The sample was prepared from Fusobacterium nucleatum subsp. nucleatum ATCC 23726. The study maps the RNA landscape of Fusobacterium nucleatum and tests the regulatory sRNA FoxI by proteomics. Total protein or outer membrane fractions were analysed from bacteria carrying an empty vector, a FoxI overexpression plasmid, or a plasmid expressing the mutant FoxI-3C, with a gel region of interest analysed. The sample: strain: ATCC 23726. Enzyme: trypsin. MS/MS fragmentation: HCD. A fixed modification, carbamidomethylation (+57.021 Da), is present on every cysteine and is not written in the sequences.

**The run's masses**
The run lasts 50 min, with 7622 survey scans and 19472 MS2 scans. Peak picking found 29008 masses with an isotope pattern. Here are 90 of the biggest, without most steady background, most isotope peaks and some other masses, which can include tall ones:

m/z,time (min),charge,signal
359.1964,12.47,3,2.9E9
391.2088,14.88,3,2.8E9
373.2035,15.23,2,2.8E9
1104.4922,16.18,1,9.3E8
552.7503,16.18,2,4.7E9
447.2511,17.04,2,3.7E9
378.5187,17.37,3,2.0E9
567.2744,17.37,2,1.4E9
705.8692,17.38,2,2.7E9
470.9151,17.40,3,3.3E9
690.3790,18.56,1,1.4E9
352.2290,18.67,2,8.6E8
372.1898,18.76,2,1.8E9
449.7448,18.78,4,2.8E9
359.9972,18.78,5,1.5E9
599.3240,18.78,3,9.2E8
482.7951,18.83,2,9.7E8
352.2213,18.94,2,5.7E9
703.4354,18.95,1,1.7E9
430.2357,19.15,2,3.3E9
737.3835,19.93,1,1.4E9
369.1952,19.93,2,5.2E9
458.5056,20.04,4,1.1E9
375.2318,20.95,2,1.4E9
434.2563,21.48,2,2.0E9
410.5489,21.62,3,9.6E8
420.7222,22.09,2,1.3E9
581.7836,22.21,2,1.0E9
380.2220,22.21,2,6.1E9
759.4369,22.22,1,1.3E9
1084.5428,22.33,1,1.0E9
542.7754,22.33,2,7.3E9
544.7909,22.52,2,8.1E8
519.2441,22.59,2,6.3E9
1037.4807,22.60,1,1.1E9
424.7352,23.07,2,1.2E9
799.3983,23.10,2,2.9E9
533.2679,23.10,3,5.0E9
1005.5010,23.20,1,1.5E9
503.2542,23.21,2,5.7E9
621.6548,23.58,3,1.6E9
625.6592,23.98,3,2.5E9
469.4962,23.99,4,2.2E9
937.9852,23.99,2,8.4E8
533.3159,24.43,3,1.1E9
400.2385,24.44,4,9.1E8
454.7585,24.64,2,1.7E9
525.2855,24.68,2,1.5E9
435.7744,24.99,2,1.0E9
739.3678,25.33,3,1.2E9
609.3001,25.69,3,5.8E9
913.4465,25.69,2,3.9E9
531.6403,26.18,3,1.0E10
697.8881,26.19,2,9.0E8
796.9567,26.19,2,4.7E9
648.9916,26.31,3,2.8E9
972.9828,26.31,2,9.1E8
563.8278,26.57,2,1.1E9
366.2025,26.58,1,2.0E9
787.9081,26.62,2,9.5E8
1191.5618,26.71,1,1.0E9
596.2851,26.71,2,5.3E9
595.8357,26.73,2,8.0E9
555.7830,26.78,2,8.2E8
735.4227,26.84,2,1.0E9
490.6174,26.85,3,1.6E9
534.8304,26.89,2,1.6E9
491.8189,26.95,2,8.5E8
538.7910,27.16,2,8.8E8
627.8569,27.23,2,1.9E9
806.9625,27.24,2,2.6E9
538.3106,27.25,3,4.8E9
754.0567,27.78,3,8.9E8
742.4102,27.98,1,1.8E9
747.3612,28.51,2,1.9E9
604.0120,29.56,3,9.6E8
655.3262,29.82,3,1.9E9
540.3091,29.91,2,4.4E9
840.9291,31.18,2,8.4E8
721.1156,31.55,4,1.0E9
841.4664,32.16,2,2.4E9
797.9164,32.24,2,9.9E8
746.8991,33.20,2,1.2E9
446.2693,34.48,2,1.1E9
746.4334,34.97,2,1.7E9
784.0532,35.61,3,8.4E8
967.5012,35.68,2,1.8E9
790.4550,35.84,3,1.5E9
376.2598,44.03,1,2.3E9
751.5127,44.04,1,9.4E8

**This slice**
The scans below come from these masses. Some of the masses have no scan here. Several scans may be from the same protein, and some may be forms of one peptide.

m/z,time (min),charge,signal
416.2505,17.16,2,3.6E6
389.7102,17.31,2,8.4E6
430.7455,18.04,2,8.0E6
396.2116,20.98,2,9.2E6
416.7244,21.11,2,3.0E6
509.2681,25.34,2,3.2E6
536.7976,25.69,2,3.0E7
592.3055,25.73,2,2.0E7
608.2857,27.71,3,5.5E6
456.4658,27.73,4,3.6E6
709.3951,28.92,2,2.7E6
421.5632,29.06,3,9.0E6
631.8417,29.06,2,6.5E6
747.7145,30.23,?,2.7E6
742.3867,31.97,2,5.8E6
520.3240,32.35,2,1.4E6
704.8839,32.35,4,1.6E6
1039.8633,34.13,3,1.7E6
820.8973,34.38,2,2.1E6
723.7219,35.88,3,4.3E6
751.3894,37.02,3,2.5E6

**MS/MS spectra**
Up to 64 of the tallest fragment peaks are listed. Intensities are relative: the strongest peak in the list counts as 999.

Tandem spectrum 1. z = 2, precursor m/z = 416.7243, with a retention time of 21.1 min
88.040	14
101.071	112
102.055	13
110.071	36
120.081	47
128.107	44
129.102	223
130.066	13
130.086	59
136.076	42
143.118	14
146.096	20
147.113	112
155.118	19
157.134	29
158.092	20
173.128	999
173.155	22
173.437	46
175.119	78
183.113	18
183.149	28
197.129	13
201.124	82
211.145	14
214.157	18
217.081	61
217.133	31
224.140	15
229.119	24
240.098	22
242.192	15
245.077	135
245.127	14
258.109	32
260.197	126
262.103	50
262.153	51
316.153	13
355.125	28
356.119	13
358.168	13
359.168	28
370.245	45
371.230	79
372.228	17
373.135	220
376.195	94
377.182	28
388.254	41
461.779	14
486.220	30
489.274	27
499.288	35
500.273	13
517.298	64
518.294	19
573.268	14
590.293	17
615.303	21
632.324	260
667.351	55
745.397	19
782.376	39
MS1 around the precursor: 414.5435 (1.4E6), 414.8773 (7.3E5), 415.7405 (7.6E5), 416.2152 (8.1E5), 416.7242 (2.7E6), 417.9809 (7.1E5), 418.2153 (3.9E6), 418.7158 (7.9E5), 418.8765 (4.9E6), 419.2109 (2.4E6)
What it could be:
1. SLDEQLK, 0.99
Peaks accounted for:
88.040	14	immonium D
101.071	112	immonium Q
102.055	13	immonium E
110.071	36	?
120.081	47	?
128.107	44	?
129.102	223	y1-18
130.066	13	?
130.086	59	y1-17
136.076	42	?
143.118	14	?
146.096	20	?
147.113	112	y1
155.118	19	?
157.134	29	?
158.092	20	?
173.128	999	a2
173.155	22	?
173.437	46	?
175.119	78	?
183.113	18	b2-18
183.149	28	?
197.129	13	?
201.124	82	b2
211.145	14	?
214.157	18	?
217.081	61	internal DE-28
217.133	31	?
224.140	15	?
229.119	24	internal LD
240.098	22	internal EQ-18
242.192	15	?
245.077	135	internal DE
245.127	14	?
258.109	32	internal EQ
260.197	126	y2
262.103	50	?
262.153	51	?
316.153	13	b3
355.125	28	internal DEQ-18
356.119	13	?
358.168	13	?
359.168	28	?
370.245	45	y3-18
371.230	79	y3-17
372.228	17	?
373.135	220	internal DEQ
376.195	94	?
377.182	28	?
388.254	41	y3
461.779	14	?
486.220	30	internal LDEQ
489.274	27	?
499.288	35	y4-18
500.273	13	y4-17
517.298	64	y4
518.294	19	?
573.268	14	?
590.293	17	?
615.303	21	y5-17
632.324	260	y5
667.351	55	?
745.397	19	?
782.376	39	?

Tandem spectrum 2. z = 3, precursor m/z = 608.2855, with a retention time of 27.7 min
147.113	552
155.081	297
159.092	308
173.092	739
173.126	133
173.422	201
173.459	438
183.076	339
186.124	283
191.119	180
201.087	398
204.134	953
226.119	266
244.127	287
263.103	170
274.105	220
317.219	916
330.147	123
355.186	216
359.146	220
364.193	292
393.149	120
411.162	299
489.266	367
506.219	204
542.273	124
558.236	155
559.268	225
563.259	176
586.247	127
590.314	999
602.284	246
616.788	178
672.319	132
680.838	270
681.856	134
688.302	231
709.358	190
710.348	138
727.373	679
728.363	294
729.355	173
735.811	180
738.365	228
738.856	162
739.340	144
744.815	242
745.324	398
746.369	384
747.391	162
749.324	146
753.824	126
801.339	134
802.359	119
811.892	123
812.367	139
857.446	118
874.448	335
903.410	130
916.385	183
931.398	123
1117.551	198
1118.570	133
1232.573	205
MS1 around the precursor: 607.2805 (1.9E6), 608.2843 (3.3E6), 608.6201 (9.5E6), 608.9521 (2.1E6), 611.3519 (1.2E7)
What it could be:
1. EAFDKDGWFHTGDLGK, 0.99
Peaks accounted for:
147.113	552	y1
155.081	297	?
159.092	308	immonium W
173.092	739	a2
173.126	133	?
173.422	201	?
173.459	438	?
183.076	339	b2-18
186.124	283	y2-18
191.119	180	?
201.087	398	b2
204.134	953	y2
226.119	266	?
244.127	287	internal DK
263.103	170	internal FD
274.105	220	internal TGD
317.219	916	y3
330.147	123	b3-18
355.186	216	y7-18(2+)
359.146	220	?
364.193	292	y7(2+)
393.149	120	?
411.162	299	internal HTGD
489.266	367	y5
506.219	204	?
542.273	124	?
558.236	155	?
559.268	225	y10(2+)
563.259	176	?
586.247	127	?
590.314	999	y6
602.284	246	precursor-18(3+)
616.788	178	y11(2+)
672.319	132	y12-17(2+)
680.838	270	y12(2+)
681.856	134	?
688.302	231	b6-18
709.358	190	y7-18
710.348	138	y7-17
727.373	679	y7
728.363	294	?
729.355	173	y13-18(2+)
735.811	180	?
738.365	228	?
738.856	162	?
739.340	144	?
744.815	242	b13-18(2+)
745.324	398	b7-18
746.369	384	?
747.391	162	?
749.324	146	?
753.824	126	b13(2+)
801.339	134	?
802.359	119	?
811.892	123	y14(2+)
812.367	139	?
857.446	118	?
874.448	335	y8
903.410	130	?
916.385	183	?
931.398	123	b8-18
1117.551	198	y10
1118.570	133	?
1232.573	205	y11

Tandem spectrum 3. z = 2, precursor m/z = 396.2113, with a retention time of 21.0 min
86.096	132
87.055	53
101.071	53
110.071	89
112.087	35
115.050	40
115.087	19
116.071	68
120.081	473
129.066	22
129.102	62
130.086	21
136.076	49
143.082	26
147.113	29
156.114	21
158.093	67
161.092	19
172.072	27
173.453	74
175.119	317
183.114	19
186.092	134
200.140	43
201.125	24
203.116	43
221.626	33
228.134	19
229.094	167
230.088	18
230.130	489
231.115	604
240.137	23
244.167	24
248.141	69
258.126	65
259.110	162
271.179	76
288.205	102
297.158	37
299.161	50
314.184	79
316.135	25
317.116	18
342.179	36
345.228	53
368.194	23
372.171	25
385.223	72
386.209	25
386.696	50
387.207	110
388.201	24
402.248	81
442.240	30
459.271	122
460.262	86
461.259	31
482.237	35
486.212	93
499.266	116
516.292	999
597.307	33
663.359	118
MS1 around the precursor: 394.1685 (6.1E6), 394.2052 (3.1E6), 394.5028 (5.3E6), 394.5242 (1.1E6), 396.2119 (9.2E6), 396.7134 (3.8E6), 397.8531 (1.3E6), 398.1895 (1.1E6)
What it could be:
1. QFGGNIR, 0.99
Peaks accounted for:
86.096	132	immonium L/I
87.055	53	immonium N
101.071	53	a1
110.071	89	?
112.087	35	immonium R-17
115.050	40	internal GG
115.087	19	?
116.071	68	?
120.081	473	immonium F
129.066	22	?
129.102	62	?
130.086	21	?
136.076	49	?
143.082	26	?
147.113	29	?
156.114	21	?
158.093	67	y1-17
161.092	19	?
172.072	27	internal GN
173.453	74	?
175.119	317	y1
183.114	19	?
186.092	134	?
200.140	43	internal NI-28
201.125	24	?
203.116	43	?
221.626	33	y4-17(2+)
228.134	19	internal NI
229.094	167	internal GGN
230.088	18	?
230.130	489	?
231.115	604	?
240.137	23	?
244.167	24	?
248.141	69	a2
258.126	65	b2-18
259.110	162	b2-17
271.179	76	y2-17
288.205	102	y2
297.158	37	?
299.161	50	?
314.184	79	?
316.135	25	b3-17
317.116	18	?
342.179	36	internal GGNI
345.228	53	?
368.194	23	?
372.171	25	b4-18
385.223	72	y3-17
386.209	25	?
386.696	50	?
387.207	110	precursor-18(2+)
388.201	24	?
402.248	81	y3
442.240	30	y4-17
459.271	122	y4
460.262	86	?
461.259	31	?
482.237	35	?
486.212	93	b5-18
499.266	116	y5-17
516.292	999	y5
597.307	33	?
663.359	118	y6

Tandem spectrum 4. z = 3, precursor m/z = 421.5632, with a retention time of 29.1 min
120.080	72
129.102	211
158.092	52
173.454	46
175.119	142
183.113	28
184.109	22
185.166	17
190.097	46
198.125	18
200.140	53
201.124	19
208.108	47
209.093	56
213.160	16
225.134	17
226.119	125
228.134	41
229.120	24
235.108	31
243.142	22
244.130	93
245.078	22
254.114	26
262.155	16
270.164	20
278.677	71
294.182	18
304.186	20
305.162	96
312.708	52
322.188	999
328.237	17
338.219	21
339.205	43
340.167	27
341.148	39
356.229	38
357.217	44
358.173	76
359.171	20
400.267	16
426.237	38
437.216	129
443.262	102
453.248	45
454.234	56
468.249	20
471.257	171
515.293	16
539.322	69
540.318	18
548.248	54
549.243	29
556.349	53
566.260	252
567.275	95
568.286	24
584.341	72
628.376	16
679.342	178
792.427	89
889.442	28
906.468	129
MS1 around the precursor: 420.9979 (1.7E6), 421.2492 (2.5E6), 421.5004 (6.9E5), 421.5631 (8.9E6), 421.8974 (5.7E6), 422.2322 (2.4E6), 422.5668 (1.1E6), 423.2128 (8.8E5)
What it could be:
1. IDKNILEDFR, 0.99
Peaks accounted for:
120.080	72	immonium F
129.102	211	?
158.092	52	y1-17
173.454	46	?
175.119	142	y1
183.113	28	?
184.109	22	?
185.166	17	?
190.097	46	?
198.125	18	?
200.140	53	internal NI-28
201.124	19	a2
208.108	47	?
209.093	56	?
213.160	16	?
225.134	17	?
226.119	125	?
228.134	41	internal NI
229.120	24	b2
235.108	31	?
243.142	22	?
244.130	93	internal DK
245.078	22	internal ED
254.114	26	?
262.155	16	?
270.164	20	?
278.677	71	?
294.182	18	?
304.186	20	?
305.162	96	y2-17
312.708	52	?
322.188	999	y2
328.237	17	?
338.219	21	?
339.205	43	b3-18
340.167	27	?
341.148	39	?
356.229	38	internal KNI
357.217	44	b3
358.173	76	internal DKN
359.171	20	?
400.267	16	?
426.237	38	?
437.216	129	y3
443.262	102	a4
453.248	45	b4-18
454.234	56	b4-17
468.249	20	?
471.257	171	b4
515.293	16	?
539.322	69	?
540.318	18	?
548.248	54	y4-18
549.243	29	?
556.349	53	a5
566.260	252	y4
567.275	95	?
568.286	24	?
584.341	72	b5
628.376	16	?
679.342	178	y5
792.427	89	y6
889.442	28	y7-17
906.468	129	y7

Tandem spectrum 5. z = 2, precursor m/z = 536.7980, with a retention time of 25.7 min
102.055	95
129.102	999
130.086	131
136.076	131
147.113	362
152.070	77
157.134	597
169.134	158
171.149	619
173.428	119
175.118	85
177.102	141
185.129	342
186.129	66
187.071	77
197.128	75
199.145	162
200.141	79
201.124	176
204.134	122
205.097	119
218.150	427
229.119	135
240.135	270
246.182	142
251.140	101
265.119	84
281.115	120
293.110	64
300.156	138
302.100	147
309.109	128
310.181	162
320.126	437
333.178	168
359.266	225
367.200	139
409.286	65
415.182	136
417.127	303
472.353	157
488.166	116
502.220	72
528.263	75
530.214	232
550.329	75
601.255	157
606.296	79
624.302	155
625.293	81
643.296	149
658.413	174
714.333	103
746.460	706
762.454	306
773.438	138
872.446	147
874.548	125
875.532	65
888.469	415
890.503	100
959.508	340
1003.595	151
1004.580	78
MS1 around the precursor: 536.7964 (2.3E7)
What it could be:
1. IADDGEILVK, 0.99
Peaks accounted for:
102.055	95	immonium E
129.102	999	y1-18
130.086	131	y1-17
136.076	131	?
147.113	362	y1
152.070	77	?
157.134	597	a2
169.134	158	?
171.149	619	?
173.428	119	?
175.118	85	?
177.102	141	?
185.129	342	b2
186.129	66	?
187.071	77	?
197.128	75	?
199.145	162	?
200.141	79	?
201.124	176	?
204.134	122	?
205.097	119	?
218.150	427	?
229.119	135	?
240.135	270	?
246.182	142	y2
251.140	101	?
265.119	84	?
281.115	120	?
293.110	64	?
300.156	138	b3
302.100	147	internal ADD
309.109	128	?
310.181	162	?
320.126	437	?
333.178	168	?
359.266	225	y3
367.200	139	?
409.286	65	?
415.182	136	b4
417.127	303	internal DDGE
472.353	157	y4
488.166	116	?
502.220	72	?
528.263	75	?
530.214	232	?
550.329	75	?
601.255	157	b6
606.296	79	?
624.302	155	?
625.293	81	?
643.296	149	?
658.413	174	y6
714.333	103	b7
746.460	706	?
762.454	306	?
773.438	138	y7
872.446	147	?
874.548	125	?
875.532	65	?
888.469	415	y8
890.503	100	?
959.508	340	y9
1003.595	151	?
1004.580	78	?

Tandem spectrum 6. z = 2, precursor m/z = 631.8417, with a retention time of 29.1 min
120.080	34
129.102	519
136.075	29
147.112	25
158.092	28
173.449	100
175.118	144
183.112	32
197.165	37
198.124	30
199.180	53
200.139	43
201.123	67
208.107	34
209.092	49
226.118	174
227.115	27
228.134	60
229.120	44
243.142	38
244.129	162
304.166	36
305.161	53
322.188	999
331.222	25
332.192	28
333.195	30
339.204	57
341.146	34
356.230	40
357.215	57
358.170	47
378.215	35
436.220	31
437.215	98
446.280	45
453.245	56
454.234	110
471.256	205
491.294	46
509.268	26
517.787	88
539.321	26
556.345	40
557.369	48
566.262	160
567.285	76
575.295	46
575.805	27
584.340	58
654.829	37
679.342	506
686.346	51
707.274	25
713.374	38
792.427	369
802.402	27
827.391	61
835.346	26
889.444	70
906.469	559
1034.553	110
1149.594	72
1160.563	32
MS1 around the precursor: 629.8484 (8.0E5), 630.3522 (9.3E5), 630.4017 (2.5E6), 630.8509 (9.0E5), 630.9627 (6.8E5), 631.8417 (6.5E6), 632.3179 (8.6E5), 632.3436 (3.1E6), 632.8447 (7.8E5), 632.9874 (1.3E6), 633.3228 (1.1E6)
Same neutral mass as scan 4, in a different charge state and at about the same time. Shared peaks include scan 4's b5, y1, y2, y3, y4, y5, y6 and y7.
What it could be:
1. IDKNILEDFR, 0.99
Peaks accounted for:
120.080	34	immonium F
129.102	519	?
136.075	29	?
147.112	25	?
158.092	28	y1-17
173.449	100	?
175.118	144	y1
183.112	32	?
197.165	37	?
198.124	30	?
199.180	53	?
200.139	43	internal NI-28
201.123	67	a2
208.107	34	?
209.092	49	?
226.118	174	?
227.115	27	?
228.134	60	internal NI
229.120	44	b2
243.142	38	?
244.129	162	internal DK
304.166	36	?
305.161	53	y2-17
322.188	999	y2
331.222	25	?
332.192	28	?
333.195	30	?
339.204	57	b3-18
341.146	34	?
356.230	40	internal KNI
357.215	57	b3
358.170	47	internal DKN
378.215	35	?
436.220	31	?
437.215	98	y3
446.280	45	?
453.245	56	b4-18
454.234	110	b4-17
471.256	205	b4
491.294	46	?
509.268	26	y8-17(2+)
517.787	88	y8(2+)
539.321	26	?
556.345	40	a5
557.369	48	?
566.262	160	y4
567.285	76	?
575.295	46	y9(2+)
575.805	27	?
584.340	58	b5
654.829	37	?
679.342	506	y5
686.346	51	?
707.274	25	?
713.374	38	?
792.427	369	y6
802.402	27	?
827.391	61	?
835.346	26	?
889.444	70	y7-17
906.469	559	y7
1034.553	110	y8
1149.594	72	y9
1160.563	32	?

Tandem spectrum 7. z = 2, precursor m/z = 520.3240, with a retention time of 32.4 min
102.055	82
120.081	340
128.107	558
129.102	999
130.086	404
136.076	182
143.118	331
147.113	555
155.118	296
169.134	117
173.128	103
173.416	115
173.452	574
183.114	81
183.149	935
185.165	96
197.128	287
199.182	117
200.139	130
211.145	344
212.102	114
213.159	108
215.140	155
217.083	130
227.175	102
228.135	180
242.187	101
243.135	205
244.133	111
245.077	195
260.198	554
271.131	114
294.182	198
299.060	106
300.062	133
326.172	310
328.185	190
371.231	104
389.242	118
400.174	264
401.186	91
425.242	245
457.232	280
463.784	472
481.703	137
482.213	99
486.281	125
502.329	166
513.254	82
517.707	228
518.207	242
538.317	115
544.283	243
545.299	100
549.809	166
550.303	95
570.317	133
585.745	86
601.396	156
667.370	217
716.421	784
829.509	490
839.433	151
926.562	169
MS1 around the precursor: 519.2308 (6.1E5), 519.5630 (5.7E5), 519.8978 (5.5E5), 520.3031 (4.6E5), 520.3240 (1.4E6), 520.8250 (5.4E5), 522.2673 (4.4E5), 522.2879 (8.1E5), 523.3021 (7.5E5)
What it could be:
1. LPIDVIEIK, 0.99
Peaks accounted for:
102.055	82	immonium E
120.081	340	?
128.107	558	?
129.102	999	y1-18
130.086	404	y1-17
136.076	182	?
143.118	331	?
147.113	555	y1
155.118	296	?
169.134	117	?
173.128	103	?
173.416	115	?
173.452	574	?
183.114	81	?
183.149	935	a2
185.165	96	?
197.128	287	?
199.182	117	?
200.139	130	?
211.145	344	b2
212.102	114	?
213.159	108	?
215.140	155	?
217.083	130	?
227.175	102	?
228.135	180	?
242.187	101	y2-18
243.135	205	?
244.133	111	?
245.077	195	?
260.198	554	y2
271.131	114	?
294.182	198	?
299.060	106	?
300.062	133	?
326.172	310	internal PID
328.185	190	?
371.231	104	y3-18
389.242	118	y3
400.174	264	?
401.186	91	?
425.242	245	internal PIDV
457.232	280	internal DVIE
463.784	472	y8(2+)
481.703	137	?
482.213	99	?
486.281	125	?
502.329	166	y4
513.254	82	?
517.707	228	?
518.207	242	?
538.317	115	?
544.283	243	?
545.299	100	?
549.809	166	?
550.303	95	?
570.317	133	?
585.745	86	?
601.396	156	y5
667.370	217	internal PIDVIE
716.421	784	y6
829.509	490	y7
839.433	151	?
926.562	169	y8

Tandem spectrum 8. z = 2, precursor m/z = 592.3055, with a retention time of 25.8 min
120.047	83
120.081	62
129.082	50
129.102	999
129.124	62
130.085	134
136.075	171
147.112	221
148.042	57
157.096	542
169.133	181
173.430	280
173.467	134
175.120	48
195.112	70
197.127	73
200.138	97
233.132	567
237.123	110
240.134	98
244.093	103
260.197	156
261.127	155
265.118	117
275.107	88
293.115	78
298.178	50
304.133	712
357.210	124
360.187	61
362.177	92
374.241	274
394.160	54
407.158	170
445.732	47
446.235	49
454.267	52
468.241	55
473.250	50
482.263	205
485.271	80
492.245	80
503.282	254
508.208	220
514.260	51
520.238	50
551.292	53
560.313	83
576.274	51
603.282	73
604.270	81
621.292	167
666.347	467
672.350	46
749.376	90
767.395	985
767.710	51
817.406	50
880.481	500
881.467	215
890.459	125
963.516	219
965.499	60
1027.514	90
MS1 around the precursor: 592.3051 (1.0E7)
What it could be:
1. GVM[Oxidation]ITYENIK, 0.99
Peaks accounted for:
120.047	83	?
120.081	62	?
129.082	50	?
129.102	999	a2
129.124	62	?
130.085	134	y1-17
136.075	171	immonium Y
147.112	221	y1
148.042	57	?
157.096	542	b2
169.133	181	?
173.430	280	?
173.467	134	?
175.120	48	?
195.112	70	?
197.127	73	?
200.138	97	?
233.132	567	internal M[Oxidation]I-28
237.123	110	internal TY-28
240.134	98	b3-64
244.093	103	internal EN
260.197	156	y2
261.127	155	internal M[Oxidation]I
265.118	117	internal TY
275.107	88	?
293.115	78	internal YE
298.178	50	?
304.133	712	b3
357.210	124	y3-17
360.187	61	?
362.177	92	internal M[Oxidation]IT
374.241	274	y3
394.160	54	internal TYE
407.158	170	internal YEN
445.732	47	?
446.235	49	?
454.267	52	b5-64
468.241	55	?
473.250	50	?
482.263	205	y8-64(2+)
485.271	80	y4-18
492.245	80	?
503.282	254	y4
508.208	220	internal TYEN
514.260	51	y8(2+)
520.238	50	internal YENI
551.292	53	?
560.313	83	?
576.274	51	?
603.282	73	?
604.270	81	?
621.292	167	?
666.347	467	y5
672.350	46	?
749.376	90	y6-18
767.395	985	y6
767.710	51	?
817.406	50	?
880.481	500	y7
881.467	215	?
890.459	125	?
963.516	219	y8-64
965.499	60	?
1027.514	90	y8

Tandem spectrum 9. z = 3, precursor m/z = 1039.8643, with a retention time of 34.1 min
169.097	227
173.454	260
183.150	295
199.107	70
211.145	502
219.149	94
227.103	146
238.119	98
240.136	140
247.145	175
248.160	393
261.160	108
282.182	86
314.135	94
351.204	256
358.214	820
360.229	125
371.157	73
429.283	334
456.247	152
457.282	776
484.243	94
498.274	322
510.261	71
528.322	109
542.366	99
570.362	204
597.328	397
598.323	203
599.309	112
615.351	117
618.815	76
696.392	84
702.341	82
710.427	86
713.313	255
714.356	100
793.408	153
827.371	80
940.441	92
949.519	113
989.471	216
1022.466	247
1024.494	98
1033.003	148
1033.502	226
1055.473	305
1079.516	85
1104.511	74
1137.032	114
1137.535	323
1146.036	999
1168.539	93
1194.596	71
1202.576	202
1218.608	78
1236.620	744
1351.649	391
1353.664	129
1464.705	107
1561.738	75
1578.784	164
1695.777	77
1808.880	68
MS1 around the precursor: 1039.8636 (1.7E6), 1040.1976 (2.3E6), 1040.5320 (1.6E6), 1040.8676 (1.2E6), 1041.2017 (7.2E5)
What it could be:
1. VSAPLFVIPESGLNDNLN[Deamidated]GTERPVSFDTK, 0.90
Peaks accounted for:
169.097	227	b2-18
173.454	260	?
183.150	295	?
199.107	70	?
211.145	502	?
219.149	94	?
227.103	146	?
238.119	98	?
240.136	140	b3-18
247.145	175	?
248.160	393	y2
261.160	108	?
282.182	86	internal APL
314.135	94	internal PES
351.204	256	?
358.214	820	internal PLF
360.229	125	internal LFV
371.157	73	internal PESG
429.283	334	?
456.247	152	?
457.282	776	internal PLFV
484.243	94	internal PESGL
498.274	322	?
510.261	71	y4
528.322	109	?
542.366	99	?
570.362	204	internal PLFVI
597.328	397	?
598.323	203	?
599.309	112	?
615.351	117	b6
618.815	76	y11(2+)
696.392	84	?
702.341	82	?
710.427	86	?
713.313	255	?
714.356	100	?
793.408	153	y7
827.371	80	?
940.441	92	?
949.519	113	y8
989.471	216	y18(2+)
1022.466	247	?
1024.494	98	y19-17(2+)
1033.003	148	y19(2+)
1033.502	226	y19(2+) M+1
1055.473	305	?
1079.516	85	?
1104.511	74	?
1137.032	114	y21-18(2+)
1137.535	323	y21-17(2+)
1146.036	999	y21(2+)
1168.539	93	?
1194.596	71	?
1202.576	202	y22(2+)
1218.608	78	y11-18
1236.620	744	y11
1351.649	391	y12
1353.664	129	?
1464.705	107	y13
1561.738	75	y14-17
1578.784	164	y14
1695.777	77	?
1808.880	68	?

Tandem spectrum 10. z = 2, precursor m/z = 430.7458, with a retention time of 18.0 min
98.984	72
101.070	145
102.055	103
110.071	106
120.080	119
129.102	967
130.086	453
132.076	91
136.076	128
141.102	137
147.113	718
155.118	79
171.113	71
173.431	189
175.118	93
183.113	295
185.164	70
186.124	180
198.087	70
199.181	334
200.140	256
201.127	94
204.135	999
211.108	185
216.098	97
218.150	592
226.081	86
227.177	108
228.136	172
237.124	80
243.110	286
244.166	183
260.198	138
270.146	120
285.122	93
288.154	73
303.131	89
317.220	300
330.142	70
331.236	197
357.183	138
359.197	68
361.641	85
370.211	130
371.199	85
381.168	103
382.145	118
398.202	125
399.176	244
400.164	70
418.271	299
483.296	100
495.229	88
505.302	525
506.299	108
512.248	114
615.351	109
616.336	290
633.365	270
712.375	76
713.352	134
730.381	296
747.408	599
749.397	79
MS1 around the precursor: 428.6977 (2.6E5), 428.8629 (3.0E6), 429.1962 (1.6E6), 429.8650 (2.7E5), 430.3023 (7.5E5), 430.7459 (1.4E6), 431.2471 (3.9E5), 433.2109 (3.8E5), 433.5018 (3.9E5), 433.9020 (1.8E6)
What it could be:
1. INQSSLAK, 0.99
Peaks accounted for:
98.984	72	?
101.070	145	immonium Q
102.055	103	?
110.071	106	?
120.080	119	?
129.102	967	y1-18
130.086	453	y1-17
132.076	91	?
136.076	128	?
141.102	137	?
147.113	718	y1
155.118	79	?
171.113	71	?
173.431	189	?
175.118	93	?
183.113	295	?
185.164	70	?
186.124	180	?
198.087	70	internal QS-18
199.181	334	?
200.140	256	a2
201.127	94	y2-17
204.135	999	?
211.108	185	b2-17
216.098	97	internal QS
218.150	592	y2
226.081	86	?
227.177	108	?
228.136	172	b2
237.124	80	?
243.110	286	internal NQ
244.166	183	?
260.198	138	?
270.146	120	?
285.122	93	internal QSS-18
288.154	73	?
303.131	89	internal QSS
317.220	300	?
330.142	70	internal NQS
331.236	197	y3
357.183	138	?
359.197	68	internal SSLA
361.641	85	?
370.211	130	?
371.199	85	?
381.168	103	?
382.145	118	?
398.202	125	?
399.176	244	?
400.164	70	?
418.271	299	y4
483.296	100	?
495.229	88	?
505.302	525	y5
506.299	108	?
512.248	114	b5-18
615.351	109	y6-18
616.336	290	y6-17
633.365	270	y6
712.375	76	?
713.352	134	?
730.381	296	y7-17
747.408	599	y7
749.397	79	?

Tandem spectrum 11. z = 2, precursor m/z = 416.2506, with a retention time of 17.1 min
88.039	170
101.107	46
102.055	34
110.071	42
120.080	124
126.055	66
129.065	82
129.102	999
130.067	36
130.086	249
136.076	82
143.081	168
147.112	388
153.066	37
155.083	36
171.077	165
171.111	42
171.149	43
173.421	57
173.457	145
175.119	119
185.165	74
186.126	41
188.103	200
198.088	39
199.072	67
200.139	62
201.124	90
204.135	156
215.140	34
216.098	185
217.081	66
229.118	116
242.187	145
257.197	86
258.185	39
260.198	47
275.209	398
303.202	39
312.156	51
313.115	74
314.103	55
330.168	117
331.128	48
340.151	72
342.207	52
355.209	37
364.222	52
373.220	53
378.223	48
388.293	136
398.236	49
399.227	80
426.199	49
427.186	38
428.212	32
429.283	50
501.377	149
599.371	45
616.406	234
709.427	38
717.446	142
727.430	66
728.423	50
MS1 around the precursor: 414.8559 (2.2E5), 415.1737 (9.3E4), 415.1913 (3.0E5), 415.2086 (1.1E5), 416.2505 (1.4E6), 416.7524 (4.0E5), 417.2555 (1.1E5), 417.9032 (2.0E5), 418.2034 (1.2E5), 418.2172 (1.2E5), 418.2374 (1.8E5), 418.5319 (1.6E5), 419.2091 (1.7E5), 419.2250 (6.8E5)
What it could be:
1. NTDLIKK, 0.98
Peaks accounted for:
88.039	170	immonium D
101.107	46	immonium K
102.055	34	?
110.071	42	?
120.080	124	?
126.055	66	?
129.065	82	?
129.102	999	y1-18
130.067	36	?
130.086	249	y1-17
136.076	82	?
143.081	168	?
147.112	388	y1
153.066	37	?
155.083	36	?
171.077	165	?
171.111	42	?
171.149	43	?
173.421	57	?
173.457	145	?
175.119	119	?
185.165	74	?
186.126	41	?
188.103	200	a2
198.088	39	b2-18
199.072	67	b2-17
200.139	62	?
201.124	90	?
204.135	156	?
215.140	34	?
216.098	185	b2
217.081	66	?
229.118	116	?
242.187	145	?
257.197	86	y2-18
258.185	39	y2-17
260.198	47	?
275.209	398	y2
303.202	39	?
312.156	51	internal TDL-18
313.115	74	b3-18
314.103	55	b3-17
330.168	117	internal TDL
331.128	48	b3
340.151	72	?
342.207	52	?
355.209	37	?
364.222	52	?
373.220	53	?
378.223	48	?
388.293	136	y3
398.236	49	?
399.227	80	?
426.199	49	b4-18
427.186	38	b4-17
428.212	32	?
429.283	50	?
501.377	149	y4
599.371	45	y5-17
616.406	234	y5
709.427	38	?
717.446	142	y6
727.430	66	?
728.423	50	?

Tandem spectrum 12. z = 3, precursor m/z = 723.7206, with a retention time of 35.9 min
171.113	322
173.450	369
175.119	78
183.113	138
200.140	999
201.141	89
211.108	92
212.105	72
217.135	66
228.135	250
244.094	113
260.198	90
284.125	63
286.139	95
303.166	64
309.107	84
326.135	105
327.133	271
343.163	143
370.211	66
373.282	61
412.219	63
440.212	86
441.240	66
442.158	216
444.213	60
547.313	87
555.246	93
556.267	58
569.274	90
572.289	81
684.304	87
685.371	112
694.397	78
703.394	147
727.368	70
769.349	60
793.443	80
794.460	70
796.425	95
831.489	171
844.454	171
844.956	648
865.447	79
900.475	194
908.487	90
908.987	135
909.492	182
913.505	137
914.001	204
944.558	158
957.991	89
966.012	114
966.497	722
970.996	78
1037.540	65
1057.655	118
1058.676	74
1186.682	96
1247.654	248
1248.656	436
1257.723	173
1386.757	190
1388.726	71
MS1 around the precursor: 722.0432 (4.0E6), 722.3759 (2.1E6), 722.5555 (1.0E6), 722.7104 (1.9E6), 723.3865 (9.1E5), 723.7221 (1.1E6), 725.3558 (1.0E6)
What it could be:
1. NIDPNDIEAEIIKNTDLIK as its M+1 isotope, 0.99
Peaks accounted for:
171.113	322	?
173.450	369	?
175.119	78	?
183.113	138	?
200.140	999	a2
201.141	89	?
211.108	92	b2-17
212.105	72	?
217.135	66	?
228.135	250	b2
244.094	113	?
260.198	90	y2
284.125	63	?
286.139	95	?
303.166	64	?
309.107	84	?
326.135	105	b3-17
327.133	271	?
343.163	143	b3
370.211	66	?
373.282	61	y3
412.219	63	a4
440.212	86	b4
441.240	66	?
442.158	216	internal DPND
444.213	60	?
547.313	87	?
555.246	93	?
556.267	58	?
569.274	90	?
572.289	81	?
684.304	87	?
685.371	112	y12-17(2+)
694.397	78	?
703.394	147	y6
727.368	70	?
769.349	60	?
793.443	80	?
794.460	70	?
796.425	95	?
831.489	171	y7
844.454	171	?
844.956	648	?
865.447	79	?
900.475	194	?
908.487	90	?
908.987	135	?
909.492	182	?
913.505	137	y16(2+)
914.001	204	y16(2+) M+1
944.558	158	?
957.991	89	?
966.012	114	?
966.497	722	?
970.996	78	y17(2+)
1037.540	65	?
1057.655	118	y9
1058.676	74	?
1186.682	96	y10
1247.654	248	?
1248.656	436	?
1257.723	173	y11
1386.757	190	y12
1388.726	71	?

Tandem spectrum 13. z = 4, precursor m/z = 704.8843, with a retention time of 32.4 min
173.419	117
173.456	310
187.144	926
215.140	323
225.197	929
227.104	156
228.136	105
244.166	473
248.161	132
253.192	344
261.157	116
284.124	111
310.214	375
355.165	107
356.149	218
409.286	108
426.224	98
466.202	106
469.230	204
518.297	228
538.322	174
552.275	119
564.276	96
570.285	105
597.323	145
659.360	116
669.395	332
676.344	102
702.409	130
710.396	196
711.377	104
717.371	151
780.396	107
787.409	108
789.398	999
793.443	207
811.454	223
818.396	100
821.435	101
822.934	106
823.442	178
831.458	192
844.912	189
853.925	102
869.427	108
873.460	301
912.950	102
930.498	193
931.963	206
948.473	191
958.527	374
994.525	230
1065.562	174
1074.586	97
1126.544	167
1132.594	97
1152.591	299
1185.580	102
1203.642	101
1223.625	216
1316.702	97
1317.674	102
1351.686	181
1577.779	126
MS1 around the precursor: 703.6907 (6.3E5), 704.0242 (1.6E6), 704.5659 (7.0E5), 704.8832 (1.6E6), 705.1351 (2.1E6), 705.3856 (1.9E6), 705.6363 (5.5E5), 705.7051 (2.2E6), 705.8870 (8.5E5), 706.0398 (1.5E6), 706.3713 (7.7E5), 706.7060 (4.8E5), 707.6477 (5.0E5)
What it could be:
1. KLPEEITFITAQELENKYPNLTPK, 0.99
Peaks accounted for:
173.419	117	?
173.456	310	?
187.144	926	?
215.140	323	?
225.197	929	?
227.104	156	?
228.136	105	?
244.166	473	y2
248.161	132	?
253.192	344	?
261.157	116	?
284.124	111	?
310.214	375	?
355.165	107	?
356.149	218	?
409.286	108	?
426.224	98	?
466.202	106	?
469.230	204	internal LPEE
518.297	228	?
538.322	174	?
552.275	119	?
564.276	96	?
570.285	105	?
597.323	145	b5
659.360	116	?
669.395	332	y6
676.344	102	?
702.409	130	?
710.396	196	b6
711.377	104	?
717.371	151	?
780.396	107	?
787.409	108	y13(2+)
789.398	999	?
793.443	207	b7-18
811.454	223	b7
818.396	100	?
821.435	101	?
822.934	106	y14(2+)
823.442	178	y14(2+) M+1
831.458	192	?
844.912	189	?
853.925	102	?
869.427	108	?
873.460	301	y15(2+)
912.950	102	?
930.498	193	?
931.963	206	?
948.473	191	?
958.527	374	b8
994.525	230	y17-18(2+)
1065.562	174	b18-18(2+)
1074.586	97	y9
1126.544	167	?
1132.594	97	?
1152.591	299	?
1185.580	102	?
1203.642	101	y10
1223.625	216	?
1316.702	97	y11
1317.674	102	?
1351.686	181	?
1577.779	126	?

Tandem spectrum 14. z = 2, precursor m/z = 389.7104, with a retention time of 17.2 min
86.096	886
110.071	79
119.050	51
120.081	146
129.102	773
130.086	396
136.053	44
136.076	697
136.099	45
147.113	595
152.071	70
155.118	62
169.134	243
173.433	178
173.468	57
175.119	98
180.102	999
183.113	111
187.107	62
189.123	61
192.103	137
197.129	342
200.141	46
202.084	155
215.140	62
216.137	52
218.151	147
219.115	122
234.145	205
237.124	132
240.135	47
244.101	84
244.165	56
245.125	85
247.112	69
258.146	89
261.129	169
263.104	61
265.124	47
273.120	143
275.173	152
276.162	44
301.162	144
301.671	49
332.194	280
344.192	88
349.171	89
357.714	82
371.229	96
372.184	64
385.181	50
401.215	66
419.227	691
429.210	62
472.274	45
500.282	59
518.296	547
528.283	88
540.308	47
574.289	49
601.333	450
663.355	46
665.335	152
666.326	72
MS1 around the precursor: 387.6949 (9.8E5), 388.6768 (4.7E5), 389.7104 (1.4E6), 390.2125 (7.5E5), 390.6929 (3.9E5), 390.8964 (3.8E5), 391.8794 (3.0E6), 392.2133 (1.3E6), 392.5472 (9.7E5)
What it could be:
1. LM[Oxidation]VSGGAK, 0.99
Peaks accounted for:
86.096	886	immonium L/I
110.071	79	?
119.050	51	?
120.081	146	?
129.102	773	y1-18
130.086	396	y1-17
136.053	44	?
136.076	697	?
136.099	45	?
147.113	595	y1
152.071	70	?
155.118	62	?
169.134	243	?
173.433	178	?
173.468	57	?
175.119	98	?
180.102	999	?
183.113	111	?
187.107	62	?
189.123	61	?
192.103	137	?
197.129	342	b2-64
200.141	46	y2-18
202.084	155	internal SGG
215.140	62	?
216.137	52	?
218.151	147	y2
219.115	122	?
234.145	205	?
237.124	132	?
240.135	47	?
244.101	84	?
244.165	56	?
245.125	85	?
247.112	69	?
258.146	89	y3-17
261.129	169	b2
263.104	61	?
265.124	47	?
273.120	143	internal SGGA
275.173	152	y3
276.162	44	?
301.162	144	?
301.671	49	?
332.194	280	y4
344.192	88	?
349.171	89	?
357.714	82	precursor-64(2+)
371.229	96	?
372.184	64	?
385.181	50	?
401.215	66	y5-18
419.227	691	y5
429.210	62	?
472.274	45	?
500.282	59	y6-18
518.296	547	y6
528.283	88	?
540.308	47	?
574.289	49	?
601.333	450	y7-64
663.355	46	?
665.335	152	y7
666.326	72	?

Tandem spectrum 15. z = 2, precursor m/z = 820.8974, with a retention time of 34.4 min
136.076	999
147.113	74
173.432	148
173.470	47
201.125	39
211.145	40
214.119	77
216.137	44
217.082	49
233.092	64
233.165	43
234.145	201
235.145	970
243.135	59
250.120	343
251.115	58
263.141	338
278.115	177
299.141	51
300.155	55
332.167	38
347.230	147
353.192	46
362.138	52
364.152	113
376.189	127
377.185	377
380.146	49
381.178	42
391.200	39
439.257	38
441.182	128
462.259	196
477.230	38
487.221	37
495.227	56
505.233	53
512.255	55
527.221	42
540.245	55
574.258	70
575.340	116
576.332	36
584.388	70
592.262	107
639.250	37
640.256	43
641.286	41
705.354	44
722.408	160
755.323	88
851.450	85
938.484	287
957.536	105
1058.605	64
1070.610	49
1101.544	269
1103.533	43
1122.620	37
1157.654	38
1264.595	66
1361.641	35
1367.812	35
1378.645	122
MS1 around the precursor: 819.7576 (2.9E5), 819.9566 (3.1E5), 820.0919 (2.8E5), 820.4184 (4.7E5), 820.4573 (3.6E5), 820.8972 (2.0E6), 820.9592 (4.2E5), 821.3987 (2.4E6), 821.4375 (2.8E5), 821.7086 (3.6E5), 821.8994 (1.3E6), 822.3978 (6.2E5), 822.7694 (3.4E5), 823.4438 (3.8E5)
What it could be:
1. YVNYYSEFLDISK, 0.99
Peaks accounted for:
136.076	999	immonium Y
147.113	74	y1
173.432	148	?
173.470	47	?
201.125	39	internal IS
211.145	40	?
214.119	77	internal VN
216.137	44	y2-18
217.082	49	internal SE
233.092	64	?
233.165	43	?
234.145	201	y2
235.145	970	a2
243.135	59	?
250.120	343	internal NY-28
251.115	58	?
263.141	338	b2
278.115	177	internal NY
299.141	51	?
300.155	55	?
332.167	38	?
347.230	147	y3
353.192	46	y6-17(2+)
362.138	52	internal YSE-18
364.152	113	internal SEF
376.189	127	internal FLD
377.185	377	b3
380.146	49	internal YSE
381.178	42	?
391.200	39	?
439.257	38	?
441.182	128	?
462.259	196	y4
477.230	38	?
487.221	37	?
495.227	56	?
505.233	53	internal EFLD
512.255	55	?
527.221	42	?
540.245	55	b4
574.258	70	?
575.340	116	y5
576.332	36	?
584.388	70	?
592.262	107	?
639.250	37	?
640.256	43	?
641.286	41	?
705.354	44	?
722.408	160	y6
755.323	88	?
851.450	85	y7
938.484	287	y8
957.536	105	?
1058.605	64	?
1070.610	49	?
1101.544	269	y9
1103.533	43	?
1122.620	37	?
1157.654	38	?
1264.595	66	y10
1361.641	35	y11-17
1367.812	35	?
1378.645	122	y11

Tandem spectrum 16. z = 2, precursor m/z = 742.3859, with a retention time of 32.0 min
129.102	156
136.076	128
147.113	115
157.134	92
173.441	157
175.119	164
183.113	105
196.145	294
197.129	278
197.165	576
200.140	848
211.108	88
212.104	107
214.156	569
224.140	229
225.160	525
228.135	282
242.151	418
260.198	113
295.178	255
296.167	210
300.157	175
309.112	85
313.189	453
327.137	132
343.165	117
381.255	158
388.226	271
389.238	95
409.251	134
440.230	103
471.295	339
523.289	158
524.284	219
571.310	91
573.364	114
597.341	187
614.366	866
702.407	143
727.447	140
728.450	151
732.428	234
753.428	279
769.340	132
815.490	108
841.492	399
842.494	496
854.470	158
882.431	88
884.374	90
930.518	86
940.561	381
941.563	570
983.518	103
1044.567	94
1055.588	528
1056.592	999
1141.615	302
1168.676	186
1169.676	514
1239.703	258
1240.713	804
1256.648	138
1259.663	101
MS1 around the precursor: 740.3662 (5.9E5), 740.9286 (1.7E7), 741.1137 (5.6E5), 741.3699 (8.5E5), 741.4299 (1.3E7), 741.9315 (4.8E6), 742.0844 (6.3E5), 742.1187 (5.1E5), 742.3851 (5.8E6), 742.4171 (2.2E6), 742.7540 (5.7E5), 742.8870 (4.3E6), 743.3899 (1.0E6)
What it could be:
1. NIDPNDIEAEIIK, 0.99
Peaks accounted for:
129.102	156	y1-18
136.076	128	?
147.113	115	y1
157.134	92	?
173.441	157	?
175.119	164	?
183.113	105	?
196.145	294	?
197.129	278	?
197.165	576	?
200.140	848	a2
211.108	88	b2-17
212.104	107	?
214.156	569	?
224.140	229	?
225.160	525	?
228.135	282	b2
242.151	418	?
260.198	113	y2
295.178	255	?
296.167	210	?
300.157	175	?
309.112	85	?
313.189	453	?
327.137	132	?
343.165	117	b3
381.255	158	?
388.226	271	?
389.238	95	?
409.251	134	?
440.230	103	?
471.295	339	?
523.289	158	?
524.284	219	?
571.310	91	y10(2+)
573.364	114	y5
597.341	187	?
614.366	866	?
702.407	143	y6
727.447	140	?
728.450	151	?
732.428	234	?
753.428	279	?
769.340	132	?
815.490	108	y7
841.492	399	?
842.494	496	?
854.470	158	?
882.431	88	?
884.374	90	?
930.518	86	y8
940.561	381	?
941.563	570	?
983.518	103	?
1044.567	94	y9
1055.588	528	?
1056.592	999	?
1141.615	302	y10
1168.676	186	?
1169.676	514	?
1239.703	258	?
1240.713	804	?
1256.648	138	y11
1259.663	101	?
Looks chimeric with: QLAIDVNIPQTLR (2+, m/z 740.93): 175.119 y1; 242.151 b2; 313.189 b3; 614.366 y5; 727.447 y6; 841.492 y7; 940.561 y8; 1055.588 y9; 1168.676 y10; 1239.703 y11

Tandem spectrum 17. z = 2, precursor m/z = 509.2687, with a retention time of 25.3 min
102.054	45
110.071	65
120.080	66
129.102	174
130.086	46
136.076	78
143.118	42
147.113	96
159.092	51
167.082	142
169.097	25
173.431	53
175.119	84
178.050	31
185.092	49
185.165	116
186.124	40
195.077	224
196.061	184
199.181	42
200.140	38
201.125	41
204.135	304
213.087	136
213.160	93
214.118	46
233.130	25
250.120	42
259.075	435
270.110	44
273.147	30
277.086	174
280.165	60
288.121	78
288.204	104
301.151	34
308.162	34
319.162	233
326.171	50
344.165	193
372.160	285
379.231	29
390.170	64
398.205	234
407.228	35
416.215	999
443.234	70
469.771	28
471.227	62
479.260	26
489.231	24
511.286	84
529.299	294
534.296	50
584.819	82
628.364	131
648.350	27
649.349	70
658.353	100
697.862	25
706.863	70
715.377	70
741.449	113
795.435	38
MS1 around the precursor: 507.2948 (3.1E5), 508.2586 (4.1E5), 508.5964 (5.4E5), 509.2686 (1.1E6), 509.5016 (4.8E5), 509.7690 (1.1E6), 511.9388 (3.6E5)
What it could be:
1. EM[Oxidation]IVLPN[Deamidated]GK, 0.99
Peaks accounted for:
102.054	45	a1
110.071	65	?
120.080	66	?
129.102	174	y1-18
130.086	46	y1-17
136.076	78	?
143.118	42	?
147.113	96	y1
159.092	51	?
167.082	142	?
169.097	25	?
173.431	53	?
175.119	84	?
178.050	31	?
185.092	49	?
185.165	116	internal IV-28
186.124	40	y2-18
195.077	224	?
196.061	184	?
199.181	42	?
200.140	38	?
201.125	41	?
204.135	304	y2
213.087	136	b2-64
213.160	93	internal IV
214.118	46	?
233.130	25	?
250.120	42	?
259.075	435	b2-18
270.110	44	internal PN[Deamidated]G
273.147	30	?
277.086	174	b2
280.165	60	?
288.121	78	?
288.204	104	?
301.151	34	y3-18
308.162	34	?
319.162	233	y3
326.171	50	b3-64
344.165	193	?
372.160	285	b3-18
379.231	29	?
390.170	64	b3
398.205	234	y4-18
407.228	35	?
416.215	999	y4
443.234	70	?
469.771	28	?
471.227	62	b4-18
479.260	26	?
489.231	24	?
511.286	84	?
529.299	294	y5
534.296	50	?
584.819	82	?
628.364	131	y6
648.350	27	?
649.349	70	?
658.353	100	?
697.862	25	?
706.863	70	?
715.377	70	?
741.449	113	y7
795.435	38	?

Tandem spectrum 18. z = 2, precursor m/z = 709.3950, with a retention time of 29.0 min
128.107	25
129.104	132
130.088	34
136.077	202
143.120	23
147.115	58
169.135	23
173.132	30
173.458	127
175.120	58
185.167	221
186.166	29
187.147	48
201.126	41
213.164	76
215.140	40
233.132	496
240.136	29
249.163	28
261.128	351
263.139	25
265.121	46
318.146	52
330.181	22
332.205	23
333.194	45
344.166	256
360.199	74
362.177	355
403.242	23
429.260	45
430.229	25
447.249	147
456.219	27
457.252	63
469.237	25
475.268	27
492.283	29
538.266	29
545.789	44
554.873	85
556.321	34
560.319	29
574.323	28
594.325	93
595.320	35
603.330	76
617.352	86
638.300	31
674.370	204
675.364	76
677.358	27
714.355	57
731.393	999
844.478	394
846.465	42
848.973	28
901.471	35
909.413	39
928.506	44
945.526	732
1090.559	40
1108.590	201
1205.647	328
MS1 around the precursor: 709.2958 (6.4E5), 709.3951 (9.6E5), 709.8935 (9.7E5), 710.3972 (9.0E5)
What it could be:
1. VLPYTIGGGIGQSR, 0.99
Peaks accounted for:
128.107	25	?
129.104	132	?
130.088	34	?
136.077	202	immonium Y
143.120	23	?
147.115	58	?
169.135	23	?
173.132	30	?
173.458	127	?
175.120	58	y1
185.167	221	a2
186.166	29	?
187.147	48	?
201.126	41	?
213.164	76	b2
215.140	40	?
233.132	496	internal PY-28
240.136	29	?
249.163	28	?
261.128	351	internal PY
263.139	25	?
265.121	46	internal YT
318.146	52	?
330.181	22	?
332.205	23	?
333.194	45	?
344.166	256	internal PYT-18
360.199	74	?
362.177	355	internal PYT
403.242	23	?
429.260	45	?
430.229	25	?
447.249	147	?
456.219	27	?
457.252	63	?
469.237	25	?
475.268	27	?
492.283	29	?
538.266	29	?
545.789	44	y11-18(2+)
554.873	85	?
556.321	34	b5-18
560.319	29	y5
574.323	28	?
594.325	93	y12-18(2+)
595.320	35	?
603.330	76	y12(2+)
617.352	86	y6
638.300	31	?
674.370	204	y7
675.364	76	?
677.358	27	?
714.355	57	y8-17
731.393	999	y8
844.478	394	y9
846.465	42	?
848.973	28	?
901.471	35	?
909.413	39	?
928.506	44	y10-17
945.526	732	y10
1090.559	40	?
1108.590	201	y11
1205.647	328	y12

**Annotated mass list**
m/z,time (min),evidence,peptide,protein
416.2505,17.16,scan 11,NTDLIKK,AMP-binding enzyme (D5RDK8)
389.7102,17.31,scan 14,LM[Oxidation]VSGGAK,AMP-binding enzyme (D5RDK8)
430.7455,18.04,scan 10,INQSSLAK,AMP-binding enzyme (D5RDK8)
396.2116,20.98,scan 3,QFGGNIR,AMP-binding enzyme (D5RDK8)
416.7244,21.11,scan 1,SLDEQLK,asnA
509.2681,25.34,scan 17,EM[Oxidation]IVLPN[Deamidated]GK,AMP-binding enzyme (D5RDK8)
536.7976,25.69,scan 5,IADDGEILVK,AMP-binding enzyme (D5RDK8)
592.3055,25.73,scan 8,GVM[Oxidation]ITYENIK,AMP-binding enzyme (D5RDK8)
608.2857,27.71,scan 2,EAFDKDGWFHTGDLGK,AMP-binding enzyme (D5RDK8)
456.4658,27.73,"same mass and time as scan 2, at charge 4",EAFDKDGWFHTGDLGK,AMP-binding enzyme (D5RDK8)
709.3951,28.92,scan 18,VLPYTIGGGIGQSR,asnA
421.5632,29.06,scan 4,IDKNILEDFR,AMP-binding enzyme (D5RDK8)
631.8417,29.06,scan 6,IDKNILEDFR,AMP-binding enzyme (D5RDK8)
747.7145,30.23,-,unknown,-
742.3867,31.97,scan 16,NIDPNDIEAEIIK,AMP-binding enzyme (D5RDK8)
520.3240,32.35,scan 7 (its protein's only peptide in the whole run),LPIDVIEIK,dap2 (rests on one peptide)
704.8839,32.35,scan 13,KLPEEITFITAQELENKYPNLTPK,asnA
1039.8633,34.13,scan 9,VSAPLFVIPESGLNDNLN[Deamidated]GTERPVSFDTK,asnA
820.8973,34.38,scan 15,YVNYYSEFLDISK,AMP-binding enzyme (D5RDK8)
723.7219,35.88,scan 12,NIDPNDIEAEIIKNTDLIK as its M+1 isotope,AMP-binding enzyme (D5RDK8)
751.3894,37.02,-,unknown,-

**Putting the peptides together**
- Scans 1, 9, 13 and 18: 4 peptides of Aspartate--ammonia ligase (asnA, P58824). These scans cover residues 36-64, 162-185, 253-259 and 279-292 of its 327 residues.
- Scans 2, 3, 4, 5, 6, 8, 10, 11, 12, 14, 15, 16 and 17: 12 peptides of AMP-binding enzyme (HMPREF0397_1293, D5RDK8). These scans cover residues 29-41, 158-167, 252-259, 284-308, 351-360, 377-392 and 406-434 of its 436 residues.